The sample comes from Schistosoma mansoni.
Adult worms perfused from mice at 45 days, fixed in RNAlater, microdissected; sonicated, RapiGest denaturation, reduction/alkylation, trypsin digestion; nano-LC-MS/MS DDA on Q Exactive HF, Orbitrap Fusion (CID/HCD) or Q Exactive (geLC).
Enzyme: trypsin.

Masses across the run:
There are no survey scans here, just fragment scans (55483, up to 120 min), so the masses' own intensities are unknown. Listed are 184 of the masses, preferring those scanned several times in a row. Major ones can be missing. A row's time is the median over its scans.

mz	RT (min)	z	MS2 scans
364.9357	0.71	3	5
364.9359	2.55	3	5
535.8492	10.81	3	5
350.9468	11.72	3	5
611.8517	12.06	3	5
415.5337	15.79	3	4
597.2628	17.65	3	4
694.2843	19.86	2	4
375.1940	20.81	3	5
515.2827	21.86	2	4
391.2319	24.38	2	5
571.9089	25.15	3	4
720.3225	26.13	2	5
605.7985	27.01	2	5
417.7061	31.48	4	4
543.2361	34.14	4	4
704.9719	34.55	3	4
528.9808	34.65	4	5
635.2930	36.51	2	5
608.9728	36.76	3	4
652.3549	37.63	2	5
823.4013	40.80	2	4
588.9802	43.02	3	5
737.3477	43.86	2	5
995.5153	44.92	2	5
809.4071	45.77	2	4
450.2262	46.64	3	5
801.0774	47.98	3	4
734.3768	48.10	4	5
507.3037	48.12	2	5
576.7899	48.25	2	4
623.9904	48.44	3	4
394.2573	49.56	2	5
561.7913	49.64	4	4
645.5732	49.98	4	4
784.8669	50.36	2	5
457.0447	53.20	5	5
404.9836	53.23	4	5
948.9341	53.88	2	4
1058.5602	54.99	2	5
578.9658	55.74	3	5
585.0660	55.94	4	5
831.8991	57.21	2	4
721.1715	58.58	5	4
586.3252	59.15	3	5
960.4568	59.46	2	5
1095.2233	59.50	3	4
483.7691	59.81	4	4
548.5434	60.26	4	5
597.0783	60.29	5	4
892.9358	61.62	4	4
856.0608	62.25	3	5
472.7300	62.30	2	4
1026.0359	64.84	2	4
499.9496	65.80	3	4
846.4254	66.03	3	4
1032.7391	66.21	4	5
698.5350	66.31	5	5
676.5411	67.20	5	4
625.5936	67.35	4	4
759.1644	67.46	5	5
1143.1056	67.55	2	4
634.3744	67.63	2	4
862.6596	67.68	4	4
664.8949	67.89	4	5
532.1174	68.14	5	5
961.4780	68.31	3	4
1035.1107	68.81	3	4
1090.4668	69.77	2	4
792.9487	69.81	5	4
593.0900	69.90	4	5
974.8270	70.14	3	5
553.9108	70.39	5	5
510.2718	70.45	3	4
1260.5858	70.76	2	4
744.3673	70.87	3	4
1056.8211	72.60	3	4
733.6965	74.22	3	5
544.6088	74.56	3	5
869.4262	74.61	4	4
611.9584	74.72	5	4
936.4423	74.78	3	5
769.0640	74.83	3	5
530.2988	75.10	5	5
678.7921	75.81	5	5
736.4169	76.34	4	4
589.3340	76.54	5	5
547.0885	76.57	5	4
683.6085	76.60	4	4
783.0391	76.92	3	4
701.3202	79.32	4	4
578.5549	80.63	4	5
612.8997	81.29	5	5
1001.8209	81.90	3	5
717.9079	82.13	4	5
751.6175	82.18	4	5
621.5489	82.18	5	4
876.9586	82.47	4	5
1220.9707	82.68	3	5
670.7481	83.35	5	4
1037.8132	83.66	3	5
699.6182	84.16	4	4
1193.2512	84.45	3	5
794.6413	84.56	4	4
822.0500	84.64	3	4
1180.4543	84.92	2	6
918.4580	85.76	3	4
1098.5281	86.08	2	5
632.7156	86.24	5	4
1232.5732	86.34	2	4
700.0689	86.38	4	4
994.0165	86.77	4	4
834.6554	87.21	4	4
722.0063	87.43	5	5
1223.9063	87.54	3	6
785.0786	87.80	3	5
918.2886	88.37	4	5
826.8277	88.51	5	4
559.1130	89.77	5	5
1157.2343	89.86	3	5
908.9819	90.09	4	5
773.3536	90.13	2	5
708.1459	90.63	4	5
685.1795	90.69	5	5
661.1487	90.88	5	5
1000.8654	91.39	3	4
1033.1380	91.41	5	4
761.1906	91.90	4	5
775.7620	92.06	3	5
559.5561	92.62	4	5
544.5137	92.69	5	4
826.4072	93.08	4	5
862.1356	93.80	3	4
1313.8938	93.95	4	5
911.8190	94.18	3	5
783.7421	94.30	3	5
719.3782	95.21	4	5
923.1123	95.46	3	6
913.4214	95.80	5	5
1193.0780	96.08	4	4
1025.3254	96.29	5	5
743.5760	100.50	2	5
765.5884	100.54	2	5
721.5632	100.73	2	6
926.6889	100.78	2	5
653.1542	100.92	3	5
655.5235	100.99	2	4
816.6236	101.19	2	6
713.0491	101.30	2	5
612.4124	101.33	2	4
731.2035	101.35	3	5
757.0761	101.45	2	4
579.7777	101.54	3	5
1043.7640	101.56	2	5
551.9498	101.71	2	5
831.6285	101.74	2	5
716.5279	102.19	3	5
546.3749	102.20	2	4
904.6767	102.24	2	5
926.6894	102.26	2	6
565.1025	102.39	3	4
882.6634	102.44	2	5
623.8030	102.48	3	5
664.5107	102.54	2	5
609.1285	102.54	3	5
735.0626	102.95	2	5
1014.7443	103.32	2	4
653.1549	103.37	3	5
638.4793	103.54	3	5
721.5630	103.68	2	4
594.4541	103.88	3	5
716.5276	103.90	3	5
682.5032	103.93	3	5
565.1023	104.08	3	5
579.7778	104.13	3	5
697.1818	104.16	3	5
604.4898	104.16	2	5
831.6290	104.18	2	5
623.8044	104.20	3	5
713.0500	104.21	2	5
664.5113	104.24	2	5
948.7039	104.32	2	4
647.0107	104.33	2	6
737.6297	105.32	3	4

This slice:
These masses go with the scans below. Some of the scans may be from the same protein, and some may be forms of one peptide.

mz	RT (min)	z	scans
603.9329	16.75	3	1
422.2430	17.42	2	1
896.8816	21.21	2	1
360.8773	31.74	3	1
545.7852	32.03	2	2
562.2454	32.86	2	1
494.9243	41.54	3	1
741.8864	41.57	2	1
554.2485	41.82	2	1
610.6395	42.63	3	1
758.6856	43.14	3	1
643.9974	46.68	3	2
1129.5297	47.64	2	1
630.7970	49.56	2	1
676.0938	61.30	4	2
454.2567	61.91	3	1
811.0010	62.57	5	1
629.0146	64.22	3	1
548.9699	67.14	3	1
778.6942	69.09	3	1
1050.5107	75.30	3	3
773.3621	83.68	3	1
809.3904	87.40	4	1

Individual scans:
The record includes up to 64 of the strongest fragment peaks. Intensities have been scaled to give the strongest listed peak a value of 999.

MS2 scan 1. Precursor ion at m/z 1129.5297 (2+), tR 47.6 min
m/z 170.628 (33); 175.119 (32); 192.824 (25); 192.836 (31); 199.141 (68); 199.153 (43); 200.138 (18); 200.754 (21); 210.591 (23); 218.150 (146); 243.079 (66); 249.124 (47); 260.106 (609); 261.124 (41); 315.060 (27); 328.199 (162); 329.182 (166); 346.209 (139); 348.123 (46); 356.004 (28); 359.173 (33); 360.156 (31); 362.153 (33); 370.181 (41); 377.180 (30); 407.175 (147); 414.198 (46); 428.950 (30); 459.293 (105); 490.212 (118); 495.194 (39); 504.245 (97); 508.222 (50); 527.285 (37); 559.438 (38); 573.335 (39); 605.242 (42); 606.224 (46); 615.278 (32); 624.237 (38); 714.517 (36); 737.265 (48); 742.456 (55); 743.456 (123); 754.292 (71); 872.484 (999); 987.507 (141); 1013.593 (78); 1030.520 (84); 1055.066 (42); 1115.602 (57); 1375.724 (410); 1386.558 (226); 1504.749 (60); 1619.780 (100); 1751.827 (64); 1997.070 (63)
Peptide matches:
1) MQFTMDEPYKDPTTNIQAK (high, 99%)
Ions assigned: 872.48 [y8] | 260.11 [b2] | 1375.72 [y12] | 1386.56 [b11] | 329.18 [y3-NH3] | 328.20 [y3-H2O] | 407.18 [b3] | 218.15 [y2] | 987.51 [y9] | 346.21 [y3] | 490.21 [b4-H2O] | 459.29 [y4] | 1619.78 [y14] | 504.25 [internal-PYKD] | 754.29 [b6] | 243.08 [b2-NH3] | 1504.75 [y13] | 1115.60 [y10] | 508.22 [b4] | 737.27 [b6-NH3] | 249.12 [internal-FT] | 348.12 [internal-TMD] | 414.20 [internal-PTTN] | 261.12 [internal-PY] | 495.19 [internal-FTMD] | 573.34 [y5] | 527.29 [internal-PTTNI] | 359.17 [internal-QFT-H2O] | 377.18 [internal-QFT] | 200.14 [y2-H2O]

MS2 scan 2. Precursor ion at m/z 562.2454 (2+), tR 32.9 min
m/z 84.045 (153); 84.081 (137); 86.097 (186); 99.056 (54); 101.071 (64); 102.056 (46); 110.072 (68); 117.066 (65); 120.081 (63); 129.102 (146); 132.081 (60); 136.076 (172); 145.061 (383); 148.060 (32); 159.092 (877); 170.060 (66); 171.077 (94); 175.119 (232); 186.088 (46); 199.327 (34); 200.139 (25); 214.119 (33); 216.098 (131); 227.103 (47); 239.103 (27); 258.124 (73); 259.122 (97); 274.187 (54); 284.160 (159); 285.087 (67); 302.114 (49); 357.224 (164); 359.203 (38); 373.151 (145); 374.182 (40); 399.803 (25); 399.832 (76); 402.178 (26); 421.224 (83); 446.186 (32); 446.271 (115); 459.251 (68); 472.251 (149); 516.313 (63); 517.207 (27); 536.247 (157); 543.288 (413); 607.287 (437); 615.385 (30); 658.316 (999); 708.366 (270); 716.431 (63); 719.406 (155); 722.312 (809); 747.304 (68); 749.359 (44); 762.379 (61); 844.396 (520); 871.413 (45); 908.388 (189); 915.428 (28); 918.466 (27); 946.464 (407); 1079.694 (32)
Peptide matches:
1) SGAWDADM(+15.99)VR (high, 99%)
Ions assigned: 658.32 [y6-CH4SO] | 159.09 [imm. W] | 722.31 [y6] | 844.40 [y7-CH4SO] | 607.29 [y5] | 543.29 [y5-CH4SO] | 145.06 [b2] | 175.12 [y1] | 908.39 [y7] | 357.22 [y3-CH4SO] | 536.25 [y4] | 472.25 [y4-CH4SO] | 373.15 [internal-AWD] | 216.10 [b3] | 421.22 [y3] | 117.07 [a2] | 274.19 [y2] | 374.18 [a4] | 446.19 [y7-NH3++] | 915.43 [y8-CH4SO] | 517.21 [b5] | 402.18 [b4]

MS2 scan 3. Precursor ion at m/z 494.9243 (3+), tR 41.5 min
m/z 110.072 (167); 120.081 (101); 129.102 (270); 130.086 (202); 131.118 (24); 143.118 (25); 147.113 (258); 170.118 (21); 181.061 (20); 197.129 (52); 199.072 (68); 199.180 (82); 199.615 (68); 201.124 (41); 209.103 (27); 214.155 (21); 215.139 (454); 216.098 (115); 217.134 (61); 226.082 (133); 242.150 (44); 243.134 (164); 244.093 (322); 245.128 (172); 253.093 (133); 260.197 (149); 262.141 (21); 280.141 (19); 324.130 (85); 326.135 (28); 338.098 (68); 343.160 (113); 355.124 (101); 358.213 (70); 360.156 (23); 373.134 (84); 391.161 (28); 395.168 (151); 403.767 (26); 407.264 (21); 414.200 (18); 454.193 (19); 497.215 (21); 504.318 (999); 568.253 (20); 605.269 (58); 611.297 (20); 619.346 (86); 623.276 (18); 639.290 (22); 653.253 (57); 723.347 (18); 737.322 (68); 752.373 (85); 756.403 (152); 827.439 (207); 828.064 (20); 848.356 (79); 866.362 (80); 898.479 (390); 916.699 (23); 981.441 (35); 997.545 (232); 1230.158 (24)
Peptide matches:
1) IENEVAAHDPFIK (high, 99%)
Ions assigned: 504.32 [y4] | 215.14 [a2] | 898.48 [y8] | 244.09 [internal-EN] | 129.10 [y1-H2O] | 147.11 [y1] | 997.55 [y9] | 827.44 [y7] | 130.09 [y1-NH3] | 245.13 [internal-PF] | 110.07 [imm. H] | 243.13 [b2] | 756.40 [y6] | 395.17 [internal-AAHD] | 260.20 [y2] | 253.09 [internal-HD] | 226.08 [internal-EN-H2O] | 216.10 [internal-EN-CO] | 343.16 [internal-NEV] | 355.12 [internal-ENE-H2O] | 120.08 [imm. F] | 619.35 [y5] | 324.13 [internal-AHD] | 373.13 [internal-ENE] | 358.21 [internal-PFI] | 217.13 [internal-PF-CO] | 242.15 [internal-VAA] | 209.10 [internal-AH] | 360.16 [internal-DPF] | 497.22 [internal-HDPF] | 407.26 [y3] | 280.14 [internal-AAH] | 414.20 [internal-NEVA]

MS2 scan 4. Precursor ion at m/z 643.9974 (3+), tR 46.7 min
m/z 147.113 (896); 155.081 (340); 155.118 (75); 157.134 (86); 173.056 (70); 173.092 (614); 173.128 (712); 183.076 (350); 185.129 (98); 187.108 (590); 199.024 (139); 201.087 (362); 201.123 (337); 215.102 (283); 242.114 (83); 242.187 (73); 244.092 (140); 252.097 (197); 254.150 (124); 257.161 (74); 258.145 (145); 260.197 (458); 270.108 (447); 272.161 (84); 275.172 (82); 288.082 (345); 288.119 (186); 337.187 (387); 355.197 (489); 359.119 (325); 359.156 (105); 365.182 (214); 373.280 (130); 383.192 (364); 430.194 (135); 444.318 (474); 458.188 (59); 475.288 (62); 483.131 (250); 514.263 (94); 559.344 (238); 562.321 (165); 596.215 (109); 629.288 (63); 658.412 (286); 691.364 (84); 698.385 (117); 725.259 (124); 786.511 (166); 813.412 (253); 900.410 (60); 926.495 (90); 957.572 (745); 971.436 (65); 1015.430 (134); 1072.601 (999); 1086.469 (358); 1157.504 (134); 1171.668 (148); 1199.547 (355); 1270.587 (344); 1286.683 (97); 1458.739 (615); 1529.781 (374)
Peptide matches:
1) EASLAGDDVDGNKVDALIK (high, 99%)
Ions assigned: 1072.60 [y10] | 147.11 [y1] | 957.57 [y9] | 173.13 [internal-SL-CO] | 1458.74 [y14] | 173.09 [a2] | 187.11 [internal-DV-CO] | 444.32 [y4] | 260.20 [y2] | 270.11 [b3-H2O] | 1529.78 [y15] | 383.19 [b4-H2O] | 201.09 [b2] | 183.08 [b2-H2O] | 288.08 [internal-GDD] | 201.12 [internal-SL] | 359.12 [internal-AGDD] | 658.41 [y6] | 215.10 [internal-DV] | 559.34 [y5] | 288.12 [b3] | 786.51 [y7] | 1171.67 [y11] | 244.09 [internal-AGD] | 373.28 [y3] | 254.15 [internal-ASL-H2O] | 185.13 [internal-LA] | 1286.68 [y12] | 157.13 [internal-LA-CO] | 272.16 [internal-ASL] | 242.19 [y2-H2O] | 173.06 [internal-GD]

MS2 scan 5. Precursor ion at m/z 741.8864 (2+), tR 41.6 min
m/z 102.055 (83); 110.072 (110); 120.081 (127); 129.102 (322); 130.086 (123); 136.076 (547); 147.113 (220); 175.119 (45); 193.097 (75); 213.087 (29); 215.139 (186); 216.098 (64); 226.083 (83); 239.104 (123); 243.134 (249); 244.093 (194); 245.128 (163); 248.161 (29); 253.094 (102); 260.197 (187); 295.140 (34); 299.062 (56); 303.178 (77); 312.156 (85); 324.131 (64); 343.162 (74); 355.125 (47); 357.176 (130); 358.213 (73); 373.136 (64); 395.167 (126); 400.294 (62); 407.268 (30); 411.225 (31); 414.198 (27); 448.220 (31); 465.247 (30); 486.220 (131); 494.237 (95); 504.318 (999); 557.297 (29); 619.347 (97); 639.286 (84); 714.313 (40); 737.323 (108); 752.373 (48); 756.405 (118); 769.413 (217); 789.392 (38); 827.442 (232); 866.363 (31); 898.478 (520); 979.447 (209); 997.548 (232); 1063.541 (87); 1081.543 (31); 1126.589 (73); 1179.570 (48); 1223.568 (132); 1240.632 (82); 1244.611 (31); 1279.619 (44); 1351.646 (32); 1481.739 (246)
Same neutral mass as scan 3, in a different charge state and at about the same time. Recurring here: scan 3's y2, y3, y4, y5, y6, y7, y8 and y9.
Peptide matches:
1) IENEVAAHDPFIK (high, 99%)
Ions assigned: 504.32 [y4] | 898.48 [y8] | 129.10 [y1-H2O] | 243.13 [b2] | 997.55 [y9] | 827.44 [y7] | 147.11 [y1] | 979.45 [b9] | 244.09 [internal-EN] | 260.20 [y2] | 215.14 [a2] | 245.13 [internal-PF] | 1223.57 [b11] | 486.22 [b4] | 357.18 [b3] | 120.08 [imm. F] | 395.17 [internal-AAHD] | 130.09 [y1-NH3] | 756.41 [y6] | 110.07 [imm. H] | 253.09 [internal-HD] | 619.35 [y5] | 226.08 [internal-EN-H2O] | 102.06 [imm. E] | 1240.63 [y11] | 343.16 [internal-NEV] | 1126.59 [y10] | 358.21 [internal-PFI] | 373.14 [internal-ENE] | 216.10 [internal-EN-CO] | 324.13 [internal-AHD] | 355.13 [internal-ENE-H2O] | 407.27 [y3] | 213.09 [internal-DP] | 414.20 [internal-NEVA]

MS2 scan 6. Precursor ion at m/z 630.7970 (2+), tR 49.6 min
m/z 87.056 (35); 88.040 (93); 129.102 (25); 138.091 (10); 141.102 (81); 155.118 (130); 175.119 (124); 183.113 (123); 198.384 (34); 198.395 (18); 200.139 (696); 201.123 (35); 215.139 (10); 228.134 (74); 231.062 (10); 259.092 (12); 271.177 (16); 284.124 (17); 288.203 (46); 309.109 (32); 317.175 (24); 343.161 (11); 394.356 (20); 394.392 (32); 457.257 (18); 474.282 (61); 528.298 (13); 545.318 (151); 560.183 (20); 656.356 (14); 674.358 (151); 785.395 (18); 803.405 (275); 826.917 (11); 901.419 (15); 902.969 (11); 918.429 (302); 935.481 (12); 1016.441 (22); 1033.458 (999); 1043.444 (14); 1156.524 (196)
Peptide matches:
1) NIDDEEAWIR (high, 99%)
Ions assigned: 1033.46 [y8] | 200.14 [a2] | 918.43 [y7] | 803.41 [y6] | 674.36 [y5] | 545.32 [y4] | 175.12 [y1] | 88.04 [imm. D] | 228.13 [b2] | 474.28 [y3] | 288.20 [y2] | 87.06 [a1] | 1016.44 [y8-NH3] | 785.40 [y6-H2O] | 457.26 [y3-NH3] | 271.18 [y2-NH3] | 656.36 [y5-H2O] | 528.30 [y4-NH3] | 259.09 [internal-EE] | 343.16 [b3] | 231.06 [internal-DD]

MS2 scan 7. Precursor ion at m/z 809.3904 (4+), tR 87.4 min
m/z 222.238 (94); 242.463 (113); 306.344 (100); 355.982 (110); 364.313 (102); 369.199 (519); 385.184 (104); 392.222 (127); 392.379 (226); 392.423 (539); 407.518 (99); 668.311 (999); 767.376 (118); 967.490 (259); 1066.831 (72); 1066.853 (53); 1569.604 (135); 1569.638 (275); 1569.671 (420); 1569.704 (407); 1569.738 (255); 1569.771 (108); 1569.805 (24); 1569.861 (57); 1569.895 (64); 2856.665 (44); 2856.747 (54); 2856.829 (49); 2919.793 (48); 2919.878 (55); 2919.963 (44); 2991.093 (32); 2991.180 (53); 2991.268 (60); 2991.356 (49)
Peptide matches:
1) QAAYNAGIKDIEFWLGEMETSLVSPDHGR (low, 60%)
2) none of these (low, 40%)
Ions assigned: 668.31 [y6] | 369.20 [y3] | 967.49 [y9] | 767.38 [y7]

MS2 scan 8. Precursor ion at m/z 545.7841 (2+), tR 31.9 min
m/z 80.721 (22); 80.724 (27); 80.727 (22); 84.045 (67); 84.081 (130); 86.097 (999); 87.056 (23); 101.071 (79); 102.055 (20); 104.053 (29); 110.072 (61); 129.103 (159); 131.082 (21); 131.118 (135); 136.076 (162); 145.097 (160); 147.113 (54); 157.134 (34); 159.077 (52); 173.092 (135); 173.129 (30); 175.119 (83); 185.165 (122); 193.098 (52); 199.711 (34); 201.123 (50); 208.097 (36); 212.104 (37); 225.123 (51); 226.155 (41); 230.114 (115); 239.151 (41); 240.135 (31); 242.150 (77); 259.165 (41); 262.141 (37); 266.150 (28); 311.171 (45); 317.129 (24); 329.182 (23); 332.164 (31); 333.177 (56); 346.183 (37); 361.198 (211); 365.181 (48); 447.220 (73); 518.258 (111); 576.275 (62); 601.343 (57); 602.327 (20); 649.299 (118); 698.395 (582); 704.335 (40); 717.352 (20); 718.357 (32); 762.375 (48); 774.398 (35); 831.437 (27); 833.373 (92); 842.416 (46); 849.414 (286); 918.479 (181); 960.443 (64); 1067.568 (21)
Peptide matches:
1) IQSLMANADK (high, 99%)
Ions assigned: 86.10 [imm. L/I] | 849.41 [y8] | 129.10 [y1-H2O] | 84.08 [imm. K-NH3] | 649.30 [y6] | 518.26 [y5] | 101.07 [imm. Q] | 242.15 [b2] | 447.22 [y4] | 84.05 [imm. Q-NH3] | 960.44 [y9-NH3] | 333.18 [y3] | 147.11 [y1] | 225.12 [b2-NH3] | 762.38 [y7] | 311.17 [b3-H2O] | 262.14 [y2] | 332.16 [internal-SLM] | 104.05 [imm. M] | 317.13 [internal-MAN] | 329.18 [b3] | 87.06 [imm. N]
Probably mixed in: TAGYPNVNVR (2+, m/z 545.79): 173.09 [b2] | 175.12 [y1] | 230.11 [b3] | 601.34 [y5] | 698.40 [y6] | 918.48 [y8]

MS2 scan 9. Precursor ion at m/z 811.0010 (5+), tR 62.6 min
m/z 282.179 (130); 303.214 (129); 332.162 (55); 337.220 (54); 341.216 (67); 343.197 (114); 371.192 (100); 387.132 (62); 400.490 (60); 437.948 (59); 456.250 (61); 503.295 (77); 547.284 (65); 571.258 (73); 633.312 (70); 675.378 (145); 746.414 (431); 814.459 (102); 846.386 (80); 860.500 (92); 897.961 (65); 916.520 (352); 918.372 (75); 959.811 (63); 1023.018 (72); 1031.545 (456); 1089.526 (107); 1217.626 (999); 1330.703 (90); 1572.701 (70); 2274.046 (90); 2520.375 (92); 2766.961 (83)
Peptide matches:
1) AADLVQIHPQDAEAIC(+57.02)THQEEINHLWDGLAATAEKR (fairly high, 90%)
Ions assigned: 1217.63 [y11] | 1031.55 [y10] | 746.41 [y7] | 916.52 [y9] | 675.38 [y6] | 303.21 [y2] | 343.20 [a4] | 371.19 [b4] | 1330.70 [y12] | 503.30 [y4] | 341.22 [internal-LVQ]

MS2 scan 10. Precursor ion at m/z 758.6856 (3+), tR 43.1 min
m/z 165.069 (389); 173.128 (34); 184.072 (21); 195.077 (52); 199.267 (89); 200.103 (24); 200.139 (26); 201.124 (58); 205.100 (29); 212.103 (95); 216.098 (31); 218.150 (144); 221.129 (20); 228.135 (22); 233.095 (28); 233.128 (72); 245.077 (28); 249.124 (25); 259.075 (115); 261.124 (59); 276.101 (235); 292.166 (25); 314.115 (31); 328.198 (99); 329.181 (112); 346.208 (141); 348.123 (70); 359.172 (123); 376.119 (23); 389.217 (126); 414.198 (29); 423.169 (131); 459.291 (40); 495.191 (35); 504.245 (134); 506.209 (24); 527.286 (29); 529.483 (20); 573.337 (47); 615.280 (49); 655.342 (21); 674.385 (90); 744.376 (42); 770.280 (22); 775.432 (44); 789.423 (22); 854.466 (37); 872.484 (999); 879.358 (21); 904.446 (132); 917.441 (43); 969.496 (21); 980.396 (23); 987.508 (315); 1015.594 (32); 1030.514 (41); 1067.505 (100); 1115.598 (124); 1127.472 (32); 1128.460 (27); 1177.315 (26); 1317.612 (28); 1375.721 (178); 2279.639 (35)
Against scan 1, the neutral mass is about 15.99 Da heavier. Recurring here: scan 1's y2, y3, y4, y5, y8, y9, y10 and y12. Shifted by that mass: that scan's b2 to 276.10, b3 to 423.17, b6 to 770.28.
Peptide matches:
1) M(+15.99)QFTMDEPYKDPTTNIQAK (high, 99%)
Ions assigned: 872.48 [y8] | 987.51 [y9] | 276.10 [b2] | 1375.72 [y12] | 218.15 [y2] | 346.21 [y3] | 504.25 [internal-PYKD] | 423.17 [b3] | 389.22 [internal-PYK] | 1115.60 [y10] | 359.17 [b3-CH4SO] | 259.08 [b2-NH3] | 329.18 [y3-NH3] | 328.20 [y3-H2O] | 212.10 [b2-CH4SO] | 674.39 [y6] | 233.13 [internal-PY-CO] | 348.12 [internal-TMD] | 261.12 [internal-PY] | 201.12 [y2-NH3] | 573.34 [y5] | 775.43 [y7] | 917.44 [y16-H2O++] | 744.38 [y13-NH3++] | 459.29 [y4] | 854.47 [y8-H2O] | 495.19 [internal-FTMD] | 216.10 [internal-TN] | 205.10 [internal-TM-CO] | 414.20 [internal-PTTN] | 527.29 [internal-PTTNI] | 245.08 [internal-DE] | 233.10 [internal-TM] | 200.14 [y2-H2O] | 292.17 [internal-YK] | 249.12 [internal-FT] | 506.21 [b4-H2O] | 200.10 [internal-QA] | 376.12 [internal-MDE] | 770.28 [b6] | 228.14 [internal-NI] | 655.34 [internal-PTTNIQ] | 969.50 [y9-H2O] | 221.13 [internal-FT-CO]

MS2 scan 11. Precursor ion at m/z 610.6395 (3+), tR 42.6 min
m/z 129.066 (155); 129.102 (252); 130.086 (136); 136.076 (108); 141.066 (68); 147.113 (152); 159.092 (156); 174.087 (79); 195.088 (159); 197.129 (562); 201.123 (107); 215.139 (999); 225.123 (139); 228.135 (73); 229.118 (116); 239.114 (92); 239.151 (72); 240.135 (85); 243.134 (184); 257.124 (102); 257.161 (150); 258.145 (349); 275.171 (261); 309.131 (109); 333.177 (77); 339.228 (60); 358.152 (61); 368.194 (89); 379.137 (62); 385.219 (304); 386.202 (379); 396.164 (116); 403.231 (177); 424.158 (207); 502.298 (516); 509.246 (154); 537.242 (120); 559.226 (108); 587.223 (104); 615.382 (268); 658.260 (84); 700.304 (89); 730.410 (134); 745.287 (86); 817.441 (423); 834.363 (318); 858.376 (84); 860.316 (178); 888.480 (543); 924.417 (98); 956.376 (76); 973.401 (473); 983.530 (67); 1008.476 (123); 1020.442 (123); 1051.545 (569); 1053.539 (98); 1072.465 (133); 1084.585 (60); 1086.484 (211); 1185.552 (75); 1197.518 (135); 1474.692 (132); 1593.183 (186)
Peptide matches:
1) ELLDNGHYASDIVQQK (high, 99%)
Ions assigned: 215.14 [a2] | 1051.55 [y9] | 888.48 [y8] | 502.30 [y4] | 817.44 [y7] | 386.20 [y3-NH3] | 258.15 [y2-NH3] | 385.22 [y3-H2O] | 615.38 [y5] | 275.17 [y2] | 129.10 [y1-H2O] | 424.16 [internal-DNGH] | 243.13 [b2] | 403.23 [y3] | 195.09 [internal-GH] | 147.11 [y1] | 257.16 [y2-H2O] | 225.12 [b2-H2O] | 130.09 [y1-NH3] | 1197.52 [b11-H2O] | 730.41 [y6] | 1474.69 [y13] | 229.12 [internal-LD] | 309.13 [internal-NGH] | 136.08 [imm. Y] | 201.12 [internal-LD-CO] | 257.12 [internal-QQ] | 924.42 [b8-H2O] | 228.14 [internal-VQ] | 358.15 [internal-GHY]

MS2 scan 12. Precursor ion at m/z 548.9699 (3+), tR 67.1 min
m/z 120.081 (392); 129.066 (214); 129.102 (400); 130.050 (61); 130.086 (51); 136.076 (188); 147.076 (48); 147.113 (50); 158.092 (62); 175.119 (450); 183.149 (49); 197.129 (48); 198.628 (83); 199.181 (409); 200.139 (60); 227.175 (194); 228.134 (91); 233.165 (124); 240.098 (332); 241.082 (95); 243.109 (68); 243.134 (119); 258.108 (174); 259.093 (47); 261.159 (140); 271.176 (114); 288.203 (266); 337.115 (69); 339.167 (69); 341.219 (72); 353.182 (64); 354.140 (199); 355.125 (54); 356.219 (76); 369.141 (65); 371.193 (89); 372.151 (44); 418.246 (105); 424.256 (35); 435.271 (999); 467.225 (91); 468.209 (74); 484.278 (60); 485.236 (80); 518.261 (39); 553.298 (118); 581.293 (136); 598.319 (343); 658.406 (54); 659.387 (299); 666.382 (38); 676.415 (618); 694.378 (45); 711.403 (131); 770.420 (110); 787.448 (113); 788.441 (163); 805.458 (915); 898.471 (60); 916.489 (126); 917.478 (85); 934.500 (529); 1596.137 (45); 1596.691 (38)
Peptide matches:
1) LLEQNLEEQLFLR (high, 99%)
Ions assigned: 435.27 [y3] | 805.46 [y6] | 676.42 [y5] | 934.50 [y7] | 175.12 [y1] | 199.18 [a2] | 120.08 [imm. F] | 598.32 [b5] | 240.10 [internal-EQ-H2O] | 659.39 [y5-NH3] | 288.20 [y2] | 354.14 [internal-EQN-H2O] | 227.18 [b2] | 258.11 [internal-EQ] | 261.16 [internal-LF] | 581.29 [b5-NH3] | 711.40 [b6] | 916.49 [y7-H2O] | 233.17 [internal-LF-CO] | 243.13 [internal-LE] | 271.18 [y2-NH3] | 787.45 [y6-H2O] | 418.25 [y3-NH3] | 241.08 [internal-EE-H2O] | 228.13 [internal-NL] | 371.19 [internal-LEQ] | 917.48 [y7-NH3] | 485.24 [internal-LEQN] | 356.22 [b3] | 243.11 [internal-QN] | 353.18 [internal-LEQ-H2O] | 158.09 [y1-NH3] | 200.14 [internal-NL-CO] | 484.28 [b4] | 259.09 [internal-EE] | 694.38 [b6-NH3] | 372.15 [internal-EQN] | 518.26 [internal-EQLF]

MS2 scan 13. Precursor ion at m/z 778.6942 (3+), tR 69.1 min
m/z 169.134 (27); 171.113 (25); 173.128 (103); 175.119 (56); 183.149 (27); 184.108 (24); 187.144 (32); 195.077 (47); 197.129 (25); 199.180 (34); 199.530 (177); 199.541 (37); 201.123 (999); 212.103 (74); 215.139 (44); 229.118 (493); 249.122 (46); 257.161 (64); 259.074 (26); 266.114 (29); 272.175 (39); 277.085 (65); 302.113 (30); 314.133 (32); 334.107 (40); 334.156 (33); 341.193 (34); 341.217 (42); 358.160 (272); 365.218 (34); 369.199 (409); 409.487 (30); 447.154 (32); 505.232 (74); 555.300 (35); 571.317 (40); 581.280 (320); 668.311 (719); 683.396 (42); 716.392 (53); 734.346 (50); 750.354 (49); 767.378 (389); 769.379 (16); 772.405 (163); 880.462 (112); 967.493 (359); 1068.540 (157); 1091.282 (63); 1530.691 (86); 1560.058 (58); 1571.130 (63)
Peptide matches:
1) DIEFWLGEM(+15.99)ETSLVSPDHGR (high, 99%)
Ions assigned: 201.12 [a2] | 668.31 [y6] | 229.12 [b2] | 369.20 [y3] | 767.38 [y7] | 967.49 [y9] | 581.28 [y5] | 358.16 [b3] | 1068.54 [y10] | 880.46 [y8] | 1530.69 [y14] | 505.23 [b4] | 277.09 [internal-EM(+15.99)] | 175.12 [y1] | 750.35 [y7-NH3] | 334.11 [internal-GEM(+15.99)] | 334.16 [internal-FW] | 259.07 [internal-EM(+15.99)-H2O] | 171.11 [internal-LG]

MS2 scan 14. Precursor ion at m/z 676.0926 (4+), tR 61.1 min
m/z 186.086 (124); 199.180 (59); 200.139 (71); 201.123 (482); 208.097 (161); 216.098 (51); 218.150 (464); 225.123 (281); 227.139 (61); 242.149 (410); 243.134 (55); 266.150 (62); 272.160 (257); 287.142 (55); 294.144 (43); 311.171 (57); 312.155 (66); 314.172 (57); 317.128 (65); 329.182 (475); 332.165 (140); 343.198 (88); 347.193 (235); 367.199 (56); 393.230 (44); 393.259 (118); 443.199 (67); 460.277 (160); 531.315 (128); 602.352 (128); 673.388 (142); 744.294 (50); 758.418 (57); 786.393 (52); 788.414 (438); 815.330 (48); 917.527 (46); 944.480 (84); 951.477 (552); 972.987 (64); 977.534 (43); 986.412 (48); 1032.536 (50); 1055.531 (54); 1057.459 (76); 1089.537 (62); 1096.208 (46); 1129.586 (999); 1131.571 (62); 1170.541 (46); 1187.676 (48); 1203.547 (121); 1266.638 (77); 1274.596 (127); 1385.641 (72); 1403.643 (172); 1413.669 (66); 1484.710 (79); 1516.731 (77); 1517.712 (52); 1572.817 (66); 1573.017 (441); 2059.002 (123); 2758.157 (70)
Peptide matches:
1) IQSLMANADKLLEADHYDAAAIEAK (high, 99%)
Ions assigned: 951.48 [y9] | 201.12 [y2-NH3] | 329.18 [b3] | 218.15 [y2] | 788.41 [y8] | 242.15 [b2] | 225.12 [b2-NH3] | 347.19 [y3] | 1403.64 [y13] | 460.28 [y4] | 673.39 [y7] | 332.17 [internal-SLM] | 531.32 [y5] | 602.35 [y6] | 1274.60 [y12] | 186.09 [internal-AN] | 1516.73 [y14] | 1385.64 [y13-H2O] | 200.14 [y2-H2O] | 312.16 [b3-NH3] | 317.13 [internal-MAN] | 314.17 [internal-LEA] | 311.17 [b3-H2O] | 243.13 [internal-LE] | 216.10 [internal-QS]

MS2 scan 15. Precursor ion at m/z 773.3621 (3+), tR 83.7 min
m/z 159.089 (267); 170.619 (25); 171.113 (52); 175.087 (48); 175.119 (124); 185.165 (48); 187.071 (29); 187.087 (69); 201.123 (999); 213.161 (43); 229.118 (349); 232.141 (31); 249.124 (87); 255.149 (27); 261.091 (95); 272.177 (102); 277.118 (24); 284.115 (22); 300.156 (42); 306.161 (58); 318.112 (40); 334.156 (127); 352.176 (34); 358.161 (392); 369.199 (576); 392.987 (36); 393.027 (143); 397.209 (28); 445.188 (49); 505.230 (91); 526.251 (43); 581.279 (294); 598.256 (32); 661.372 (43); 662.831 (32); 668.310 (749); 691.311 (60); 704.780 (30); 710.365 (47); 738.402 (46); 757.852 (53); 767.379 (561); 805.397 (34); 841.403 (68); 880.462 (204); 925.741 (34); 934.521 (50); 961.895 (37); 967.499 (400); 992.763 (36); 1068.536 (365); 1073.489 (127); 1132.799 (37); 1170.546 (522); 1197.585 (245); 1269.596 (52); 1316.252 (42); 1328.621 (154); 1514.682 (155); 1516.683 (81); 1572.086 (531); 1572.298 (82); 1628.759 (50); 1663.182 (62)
Compared with scan 13, this peptide measures about 16.00 Da lighter. The peaks in common include scan 13's y1, y3, y5, y6, y7, y8, y9 and y10. Shifted by that mass: that scan's y14 to 1514.68.
Peptide matches:
1) DIEFWLGEMETSLVSPDHGR (high, 99%)
Ions assigned: 201.12 [a2] | 668.31 [y6] | 369.20 [y3] | 767.38 [y7] | 967.50 [y9] | 358.16 [b3] | 1068.54 [y10] | 229.12 [b2] | 581.28 [y5] | 159.09 [imm. W] | 1197.59 [y11] | 880.46 [y8] | 1514.68 [y14] | 1328.62 [y12] | 334.16 [internal-FW] | 175.12 [y1] | 261.09 [internal-EM] | 505.23 [b4] | 249.12 [internal-EF-CO] | 691.31 [b5] | 306.16 [internal-FW-CO] | 757.85 [y14++] | 171.11 [internal-LG] | 300.16 [internal-LGE] | 318.11 [internal-GEM] | 352.18 [y3-NH3] | 232.14 [y2] | 187.07 [internal-GE] | 277.12 [internal-EF]
Probably mixed in: IVLGPEELTVVPTMMYC(+57.02)VIR (3+, m/z 774.08): 213.16 [b2] | 710.37 [y5] | 738.40 [b7] | 841.40 [y6] | 1073.49 [y8] | 1170.55 [y9]

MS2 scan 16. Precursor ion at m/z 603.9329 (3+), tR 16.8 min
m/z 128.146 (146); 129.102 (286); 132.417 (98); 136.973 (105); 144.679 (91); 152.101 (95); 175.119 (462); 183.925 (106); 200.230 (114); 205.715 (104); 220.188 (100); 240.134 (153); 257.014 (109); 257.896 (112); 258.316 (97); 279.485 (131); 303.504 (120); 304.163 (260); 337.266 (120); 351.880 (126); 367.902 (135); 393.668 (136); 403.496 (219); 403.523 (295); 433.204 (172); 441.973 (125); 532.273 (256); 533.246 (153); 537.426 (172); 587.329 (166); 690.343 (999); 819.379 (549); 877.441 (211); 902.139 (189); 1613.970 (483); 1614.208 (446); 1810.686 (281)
Peptide matches:
1) QKNQC(+57.02)M(+15.99)GQESAVEER (fairly high, 90%)
Ions assigned: 690.34 [y6] | 819.38 [y7] | 175.12 [y1] | 304.16 [y2] | 532.27 [y4] | 433.20 [y3] | 240.13 [b2-NH3]

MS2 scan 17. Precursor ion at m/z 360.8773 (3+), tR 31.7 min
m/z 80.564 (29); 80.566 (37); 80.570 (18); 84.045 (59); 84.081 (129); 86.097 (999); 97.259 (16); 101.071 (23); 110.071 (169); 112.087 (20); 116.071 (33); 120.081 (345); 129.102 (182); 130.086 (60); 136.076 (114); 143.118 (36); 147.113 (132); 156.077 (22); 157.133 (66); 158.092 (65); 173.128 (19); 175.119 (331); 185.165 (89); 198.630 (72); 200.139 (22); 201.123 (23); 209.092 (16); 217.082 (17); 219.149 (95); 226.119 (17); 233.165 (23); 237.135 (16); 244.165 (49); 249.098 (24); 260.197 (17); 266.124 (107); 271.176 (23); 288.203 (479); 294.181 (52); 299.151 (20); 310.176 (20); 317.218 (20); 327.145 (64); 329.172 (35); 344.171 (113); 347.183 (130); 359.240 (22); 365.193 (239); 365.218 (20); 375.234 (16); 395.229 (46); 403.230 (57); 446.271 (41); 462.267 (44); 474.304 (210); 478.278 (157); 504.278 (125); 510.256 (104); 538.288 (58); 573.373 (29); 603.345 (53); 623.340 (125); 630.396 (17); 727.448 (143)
Peptide matches:
1) HQVLVTDIR (high, 99%)
Ions assigned: 86.10 [imm. L/I] | 288.20 [y2] | 175.12 [y1] | 365.19 [b3] | 110.07 [imm. H] | 478.28 [b4] | 347.18 [b3-H2O] | 504.28 [y4] | 266.12 [b2] | 158.09 [y1-NH3] | 84.05 [imm. Q-NH3] | 403.23 [y3] | 603.35 [y5] | 249.10 [b2-NH3] | 271.18 [y2-NH3] | 201.12 [internal-VT] | 101.07 [imm. Q] | 112.09 [imm. R-NH3] | 173.13 [internal-VT-CO] | 217.08 [internal-TD]
Probably mixed in: INKPALSLAR (3+, m/z 361.56): 359.24 [y3] | 446.27 [y4] | 630.40 [y6] | 727.45 [y7]

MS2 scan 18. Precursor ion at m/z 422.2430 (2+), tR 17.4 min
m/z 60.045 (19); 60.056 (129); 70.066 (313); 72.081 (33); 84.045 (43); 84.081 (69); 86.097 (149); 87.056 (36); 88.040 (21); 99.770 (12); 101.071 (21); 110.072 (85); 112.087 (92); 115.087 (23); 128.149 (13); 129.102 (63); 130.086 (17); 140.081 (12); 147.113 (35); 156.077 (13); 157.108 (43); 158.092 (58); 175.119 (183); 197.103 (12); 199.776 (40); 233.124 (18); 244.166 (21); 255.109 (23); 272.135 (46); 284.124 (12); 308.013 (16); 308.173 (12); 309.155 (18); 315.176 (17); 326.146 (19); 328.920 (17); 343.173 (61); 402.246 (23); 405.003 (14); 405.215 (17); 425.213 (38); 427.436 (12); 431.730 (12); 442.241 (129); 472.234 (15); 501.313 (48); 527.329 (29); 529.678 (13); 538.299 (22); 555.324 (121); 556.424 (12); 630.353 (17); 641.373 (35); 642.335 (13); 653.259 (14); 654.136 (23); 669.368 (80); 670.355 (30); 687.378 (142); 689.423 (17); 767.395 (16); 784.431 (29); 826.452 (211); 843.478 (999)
Peptide matches:
1) RGEVLNR (high, 99%)
Ions assigned: 843.48 [parent] | 175.12 [y1] | 86.10 [imm. L/I] | 687.38 [y6] | 442.24 [b4] | 555.32 [b5] | 112.09 [imm. R-NH3] | 669.37 [b6] | 343.17 [b3] | 158.09 [y1-NH3] | 501.31 [y4] | 272.14 [y2-NH3] | 84.05 [imm. E-H2O] | 157.11 [y1-H2O] | 425.21 [b4-NH3] | 87.06 [imm. N] | 641.37 [a6] | 72.08 [imm. V] | 670.36 [y6-NH3] | 527.33 [a5] | 402.25 [y3] | 538.30 [b5-NH3] | 326.15 [b3-NH3] | 630.35 [y5] | 315.18 [a3] | 197.10 [b2-NH3]

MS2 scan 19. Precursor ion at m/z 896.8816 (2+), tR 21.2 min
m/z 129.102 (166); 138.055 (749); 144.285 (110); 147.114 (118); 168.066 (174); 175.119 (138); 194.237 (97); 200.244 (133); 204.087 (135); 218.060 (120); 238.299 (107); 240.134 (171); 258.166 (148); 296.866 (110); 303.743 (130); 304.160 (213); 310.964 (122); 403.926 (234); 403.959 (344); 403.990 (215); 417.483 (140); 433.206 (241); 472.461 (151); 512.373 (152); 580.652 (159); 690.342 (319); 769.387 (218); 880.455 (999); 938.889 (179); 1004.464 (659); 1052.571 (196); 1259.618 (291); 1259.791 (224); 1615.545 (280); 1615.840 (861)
Relative to scan 16, the neutral mass is about 17.03 Da lighter. The peaks in common include scan 16's y1, y2, y3 and y6.
Peptide matches:
1) (-17.03)-QKNQC(+57.02)M(+15.99)GQESAVEER (fairly high, 90%)
Ions assigned: 1004.46 [y9] | 690.34 [y6] | 433.21 [y3] | 304.16 [y2] | 240.13 [b2] | 175.12 [y1]

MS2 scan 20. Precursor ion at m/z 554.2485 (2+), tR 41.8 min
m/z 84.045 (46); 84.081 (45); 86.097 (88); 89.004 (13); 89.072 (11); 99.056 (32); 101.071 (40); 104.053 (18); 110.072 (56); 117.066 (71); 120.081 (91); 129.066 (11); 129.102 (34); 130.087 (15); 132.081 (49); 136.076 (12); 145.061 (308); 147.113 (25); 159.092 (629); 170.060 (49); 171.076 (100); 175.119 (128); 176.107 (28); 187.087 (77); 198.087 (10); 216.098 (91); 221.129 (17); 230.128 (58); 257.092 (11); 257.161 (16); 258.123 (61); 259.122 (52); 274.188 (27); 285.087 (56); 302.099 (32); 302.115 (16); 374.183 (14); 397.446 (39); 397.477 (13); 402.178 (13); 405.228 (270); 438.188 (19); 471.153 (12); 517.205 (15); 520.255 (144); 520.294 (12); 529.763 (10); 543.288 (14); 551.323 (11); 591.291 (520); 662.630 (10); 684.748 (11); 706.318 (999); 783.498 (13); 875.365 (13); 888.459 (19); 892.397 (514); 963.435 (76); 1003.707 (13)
Compared with scan 2, this peptide measures about 15.99 Da lighter. The peaks in common include that scan's b2, b3, b4, b5, y1 and y2. Moved by the same mass: scan 2's y3 to 405.23, y4 to 520.26, y5 to 591.29, y6 to 706.32, y7 to 892.40.
Peptide matches:
1) SGAWDADMVR (high, 99%)
Ions assigned: 706.32 [y6] | 159.09 [imm. W] | 591.29 [y5] | 892.40 [y7] | 145.06 [b2] | 405.23 [y3] | 520.26 [y4] | 175.12 [y1] | 216.10 [b3] | 963.44 [y8] | 117.07 [a2] | 258.12 [internal-AW] | 230.13 [internal-AW-CO] | 101.07 [internal-GA-CO] | 302.10 [internal-DAD] | 274.19 [y2] | 438.19 [y7-NH3++] | 104.05 [imm. M] | 257.16 [y2-NH3] | 302.12 [internal-WD] | 517.21 [b5] | 374.18 [a4] | 875.37 [y7-NH3] | 402.18 [b4] | 129.07 [internal-GA] | 198.09 [b3-H2O]

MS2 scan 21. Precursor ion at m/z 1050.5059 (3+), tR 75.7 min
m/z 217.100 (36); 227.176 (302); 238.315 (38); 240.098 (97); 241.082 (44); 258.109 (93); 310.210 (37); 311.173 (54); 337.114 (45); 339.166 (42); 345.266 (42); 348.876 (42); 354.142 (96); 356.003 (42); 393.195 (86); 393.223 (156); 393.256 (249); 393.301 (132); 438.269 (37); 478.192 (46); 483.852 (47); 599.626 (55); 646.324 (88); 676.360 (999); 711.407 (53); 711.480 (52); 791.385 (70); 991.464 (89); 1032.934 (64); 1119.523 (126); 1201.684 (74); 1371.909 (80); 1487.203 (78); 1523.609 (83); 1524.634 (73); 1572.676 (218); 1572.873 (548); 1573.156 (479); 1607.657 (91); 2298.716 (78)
Peptide matches:
1) LLEQNLEEQLFLRDC(+57.02)EQAEDWMAIR (fairly high, 90%)
Ions assigned: 676.36 [y5] | 227.18 [b2] | 1119.52 [y9] | 991.46 [y8] | 1523.61 [y12] | 791.39 [y6] | 711.41 [b6]

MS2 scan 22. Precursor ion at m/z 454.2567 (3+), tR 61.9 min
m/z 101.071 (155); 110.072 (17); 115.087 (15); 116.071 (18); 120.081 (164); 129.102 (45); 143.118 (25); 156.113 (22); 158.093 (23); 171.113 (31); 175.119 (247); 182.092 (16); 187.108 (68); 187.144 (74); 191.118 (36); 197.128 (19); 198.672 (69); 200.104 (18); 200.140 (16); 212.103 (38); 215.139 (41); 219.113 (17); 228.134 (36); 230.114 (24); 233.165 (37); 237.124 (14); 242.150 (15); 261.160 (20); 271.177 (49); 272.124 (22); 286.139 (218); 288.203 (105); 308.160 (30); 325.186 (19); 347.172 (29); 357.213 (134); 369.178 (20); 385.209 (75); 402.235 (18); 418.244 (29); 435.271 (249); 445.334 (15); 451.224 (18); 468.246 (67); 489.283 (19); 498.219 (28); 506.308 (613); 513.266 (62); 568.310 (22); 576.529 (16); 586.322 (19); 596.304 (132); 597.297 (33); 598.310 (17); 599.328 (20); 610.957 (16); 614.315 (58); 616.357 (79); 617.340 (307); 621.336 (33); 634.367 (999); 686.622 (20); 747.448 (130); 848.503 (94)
Peptide matches:
1) LGDVQTLQAFIR (high, 99%)
Ions assigned: 634.37 [y5] | 506.31 [y4] | 617.34 [y5-NH3] | 435.27 [y3] | 175.12 [y1] | 286.14 [b3] | 120.08 [imm. F] | 101.07 [imm. Q] | 357.21 [a4] | 596.30 [b6-H2O] | 747.45 [y6] | 288.20 [y2] | 848.50 [y7] | 385.21 [b4] | 187.14 [internal-TL-CO] | 513.27 [b5] | 614.32 [b6] | 271.18 [y2-NH3] | 215.14 [internal-TL] | 212.10 [internal-QT-H2O] | 233.17 [internal-FI-CO] | 228.13 [internal-VQ] | 191.12 [internal-AF-CO] | 171.11 [b2] | 347.17 [internal-QAF] | 418.24 [y3-NH3] | 143.12 [a2] | 230.11 [internal-QT] | 158.09 [y1-NH3] | 272.12 [internal-GDV] | 261.16 [internal-FI] | 197.13 [internal-TL-H2O] | 586.32 [a6] | 489.28 [y4-NH3] | 200.10 [internal-QA] | 219.11 [internal-AF] | 200.14 [internal-VQ-CO] | 242.15 [internal-LQ]

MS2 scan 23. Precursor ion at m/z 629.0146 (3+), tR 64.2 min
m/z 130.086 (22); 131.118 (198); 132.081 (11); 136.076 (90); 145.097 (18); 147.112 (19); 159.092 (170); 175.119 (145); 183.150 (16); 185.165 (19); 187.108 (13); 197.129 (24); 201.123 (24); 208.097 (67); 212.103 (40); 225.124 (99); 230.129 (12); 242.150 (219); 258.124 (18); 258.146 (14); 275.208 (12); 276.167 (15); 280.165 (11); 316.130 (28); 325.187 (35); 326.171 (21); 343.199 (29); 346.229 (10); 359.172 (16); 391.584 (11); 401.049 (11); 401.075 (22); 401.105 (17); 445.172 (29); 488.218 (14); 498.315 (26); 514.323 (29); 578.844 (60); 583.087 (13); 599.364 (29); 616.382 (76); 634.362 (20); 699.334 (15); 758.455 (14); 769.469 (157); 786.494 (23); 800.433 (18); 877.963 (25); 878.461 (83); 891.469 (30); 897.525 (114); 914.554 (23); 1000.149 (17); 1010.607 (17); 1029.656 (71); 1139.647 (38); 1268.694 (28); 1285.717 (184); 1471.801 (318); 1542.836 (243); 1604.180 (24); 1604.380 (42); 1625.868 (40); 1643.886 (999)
Peptide matches:
1) LQTAWEELQGLTALRR (high, 99%)
Ions assigned: 1643.89 [y14] | 1471.80 [y12] | 1542.84 [y13] | 242.15 [b2] | 1285.72 [y11] | 159.09 [imm. W] | 769.47 [y7-NH3] | 175.12 [y1] | 897.53 [y8-NH3] | 225.12 [b2-NH3] | 578.84 [y10++] | 1625.87 [y14-H2O] | 1139.65 [y10-NH3] | 325.19 [b3-H2O] | 514.32 [y9++] | 445.17 [internal-WEE] | 599.36 [y5-NH3] | 343.20 [b3] | 316.13 [internal-WE] | 1268.69 [y11-NH3] | 498.32 [y4-NH3] | 877.96 [y15-NH3++] | 786.49 [y7] | 914.55 [y8] | 326.17 [b3-NH3] | 634.36 [y11-H2O++] | 258.12 [internal-AW] | 1010.61 [y9-NH3] | 359.17 [internal-TAW] | 230.13 [internal-AW-CO]

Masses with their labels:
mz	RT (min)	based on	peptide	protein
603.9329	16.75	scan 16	QKNQC(+57.02)M(+15.99)GQESAVEER	Spectrin alpha chain (A0A5K4F8H0)
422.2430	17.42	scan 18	RGEVLNR	Spectrin alpha chain (A0A5K4F8H0)
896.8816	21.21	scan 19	(-17.03)-QKNQC(+57.02)M(+15.99)GQESAVEER	Spectrin alpha chain (A0A5K4F8H0)
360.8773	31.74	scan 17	HQVLVTDIR	Spectrin alpha chain (A0A5K4F8H0)
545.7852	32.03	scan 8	IQSLMANADK	Spectrin alpha chain (A0A5K4F8H0)
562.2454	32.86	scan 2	SGAWDADM(+15.99)VR	Spectrin alpha chain (A0A5K4F8H0)
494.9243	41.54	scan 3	IENEVAAHDPFIK	Spectrin alpha chain (A0A5K4F8H0)
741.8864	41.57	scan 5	IENEVAAHDPFIK	Spectrin alpha chain (A0A5K4F8H0)
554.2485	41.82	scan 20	SGAWDADMVR	Spectrin alpha chain (A0A5K4F8H0)
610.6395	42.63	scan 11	ELLDNGHYASDIVQQK	Spectrin alpha chain (A0A5K4F8H0)
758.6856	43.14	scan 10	M(+15.99)QFTMDEPYKDPTTNIQAK	Spectrin alpha chain (A0A5K4F8H0)
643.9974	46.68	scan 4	EASLAGDDVDGNKVDALIK	Spectrin alpha chain (A0A5K4F8H0)
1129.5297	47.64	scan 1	MQFTMDEPYKDPTTNIQAK	Spectrin alpha chain (A0A5K4F8H0)
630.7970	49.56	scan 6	NIDDEEAWIR	Spectrin alpha chain (A0A5K4F8H0)
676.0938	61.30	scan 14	IQSLMANADKLLEADHYDAAAIEAK	Spectrin alpha chain (A0A5K4F8H0)
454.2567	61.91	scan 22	LGDVQTLQAFIR	Spectrin alpha chain (A0A5K4F8H0)
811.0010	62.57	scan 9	AADLVQIHPQDAEAIC(+57.02)THQEEINHLWDGLAATAEKR	Spectrin alpha chain (A0A5K4F8H0)
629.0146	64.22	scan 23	LQTAWEELQGLTALRR	Spectrin alpha chain (A0A5K4F8H0)
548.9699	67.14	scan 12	LLEQNLEEQLFLR	Spectrin alpha chain (A0A5K4F8H0)
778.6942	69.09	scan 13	DIEFWLGEM(+15.99)ETSLVSPDHGR	Spectrin alpha chain (A0A5K4F8H0)
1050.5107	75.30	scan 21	LLEQNLEEQLFLRDC(+57.02)EQAEDWMAIR	Spectrin alpha chain (A0A5K4F8H0)
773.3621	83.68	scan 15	DIEFWLGEMETSLVSPDHGR	Spectrin alpha chain (A0A5K4F8H0)
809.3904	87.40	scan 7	QAAYNAGIKDIEFWLGEMETSLVSPDHGR (uncertain)	Spectrin alpha chain (A0A5K4F8H0), if the peptide is right

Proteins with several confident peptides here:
- Scans 1, 2, 3, 4, 5, 6, 8, 9, 10, 11, 12, 13, 14, 15, 16, 17, 18, 19, 20, 21, 22 and 23: 17 peptides of Spectrin alpha chain (A0A5K4F8H0). These scans cover residues 1243-1278, 1351-1366, 1387-1430, 1446-1477, 1492-1503, 1516-1534, 1564-1578, 1615-1634, 1646-1654, 1673-1682, 1718-1727, 1755-1767 and 1795-1810 of its 2413 residues. Scan 7 may belong here too.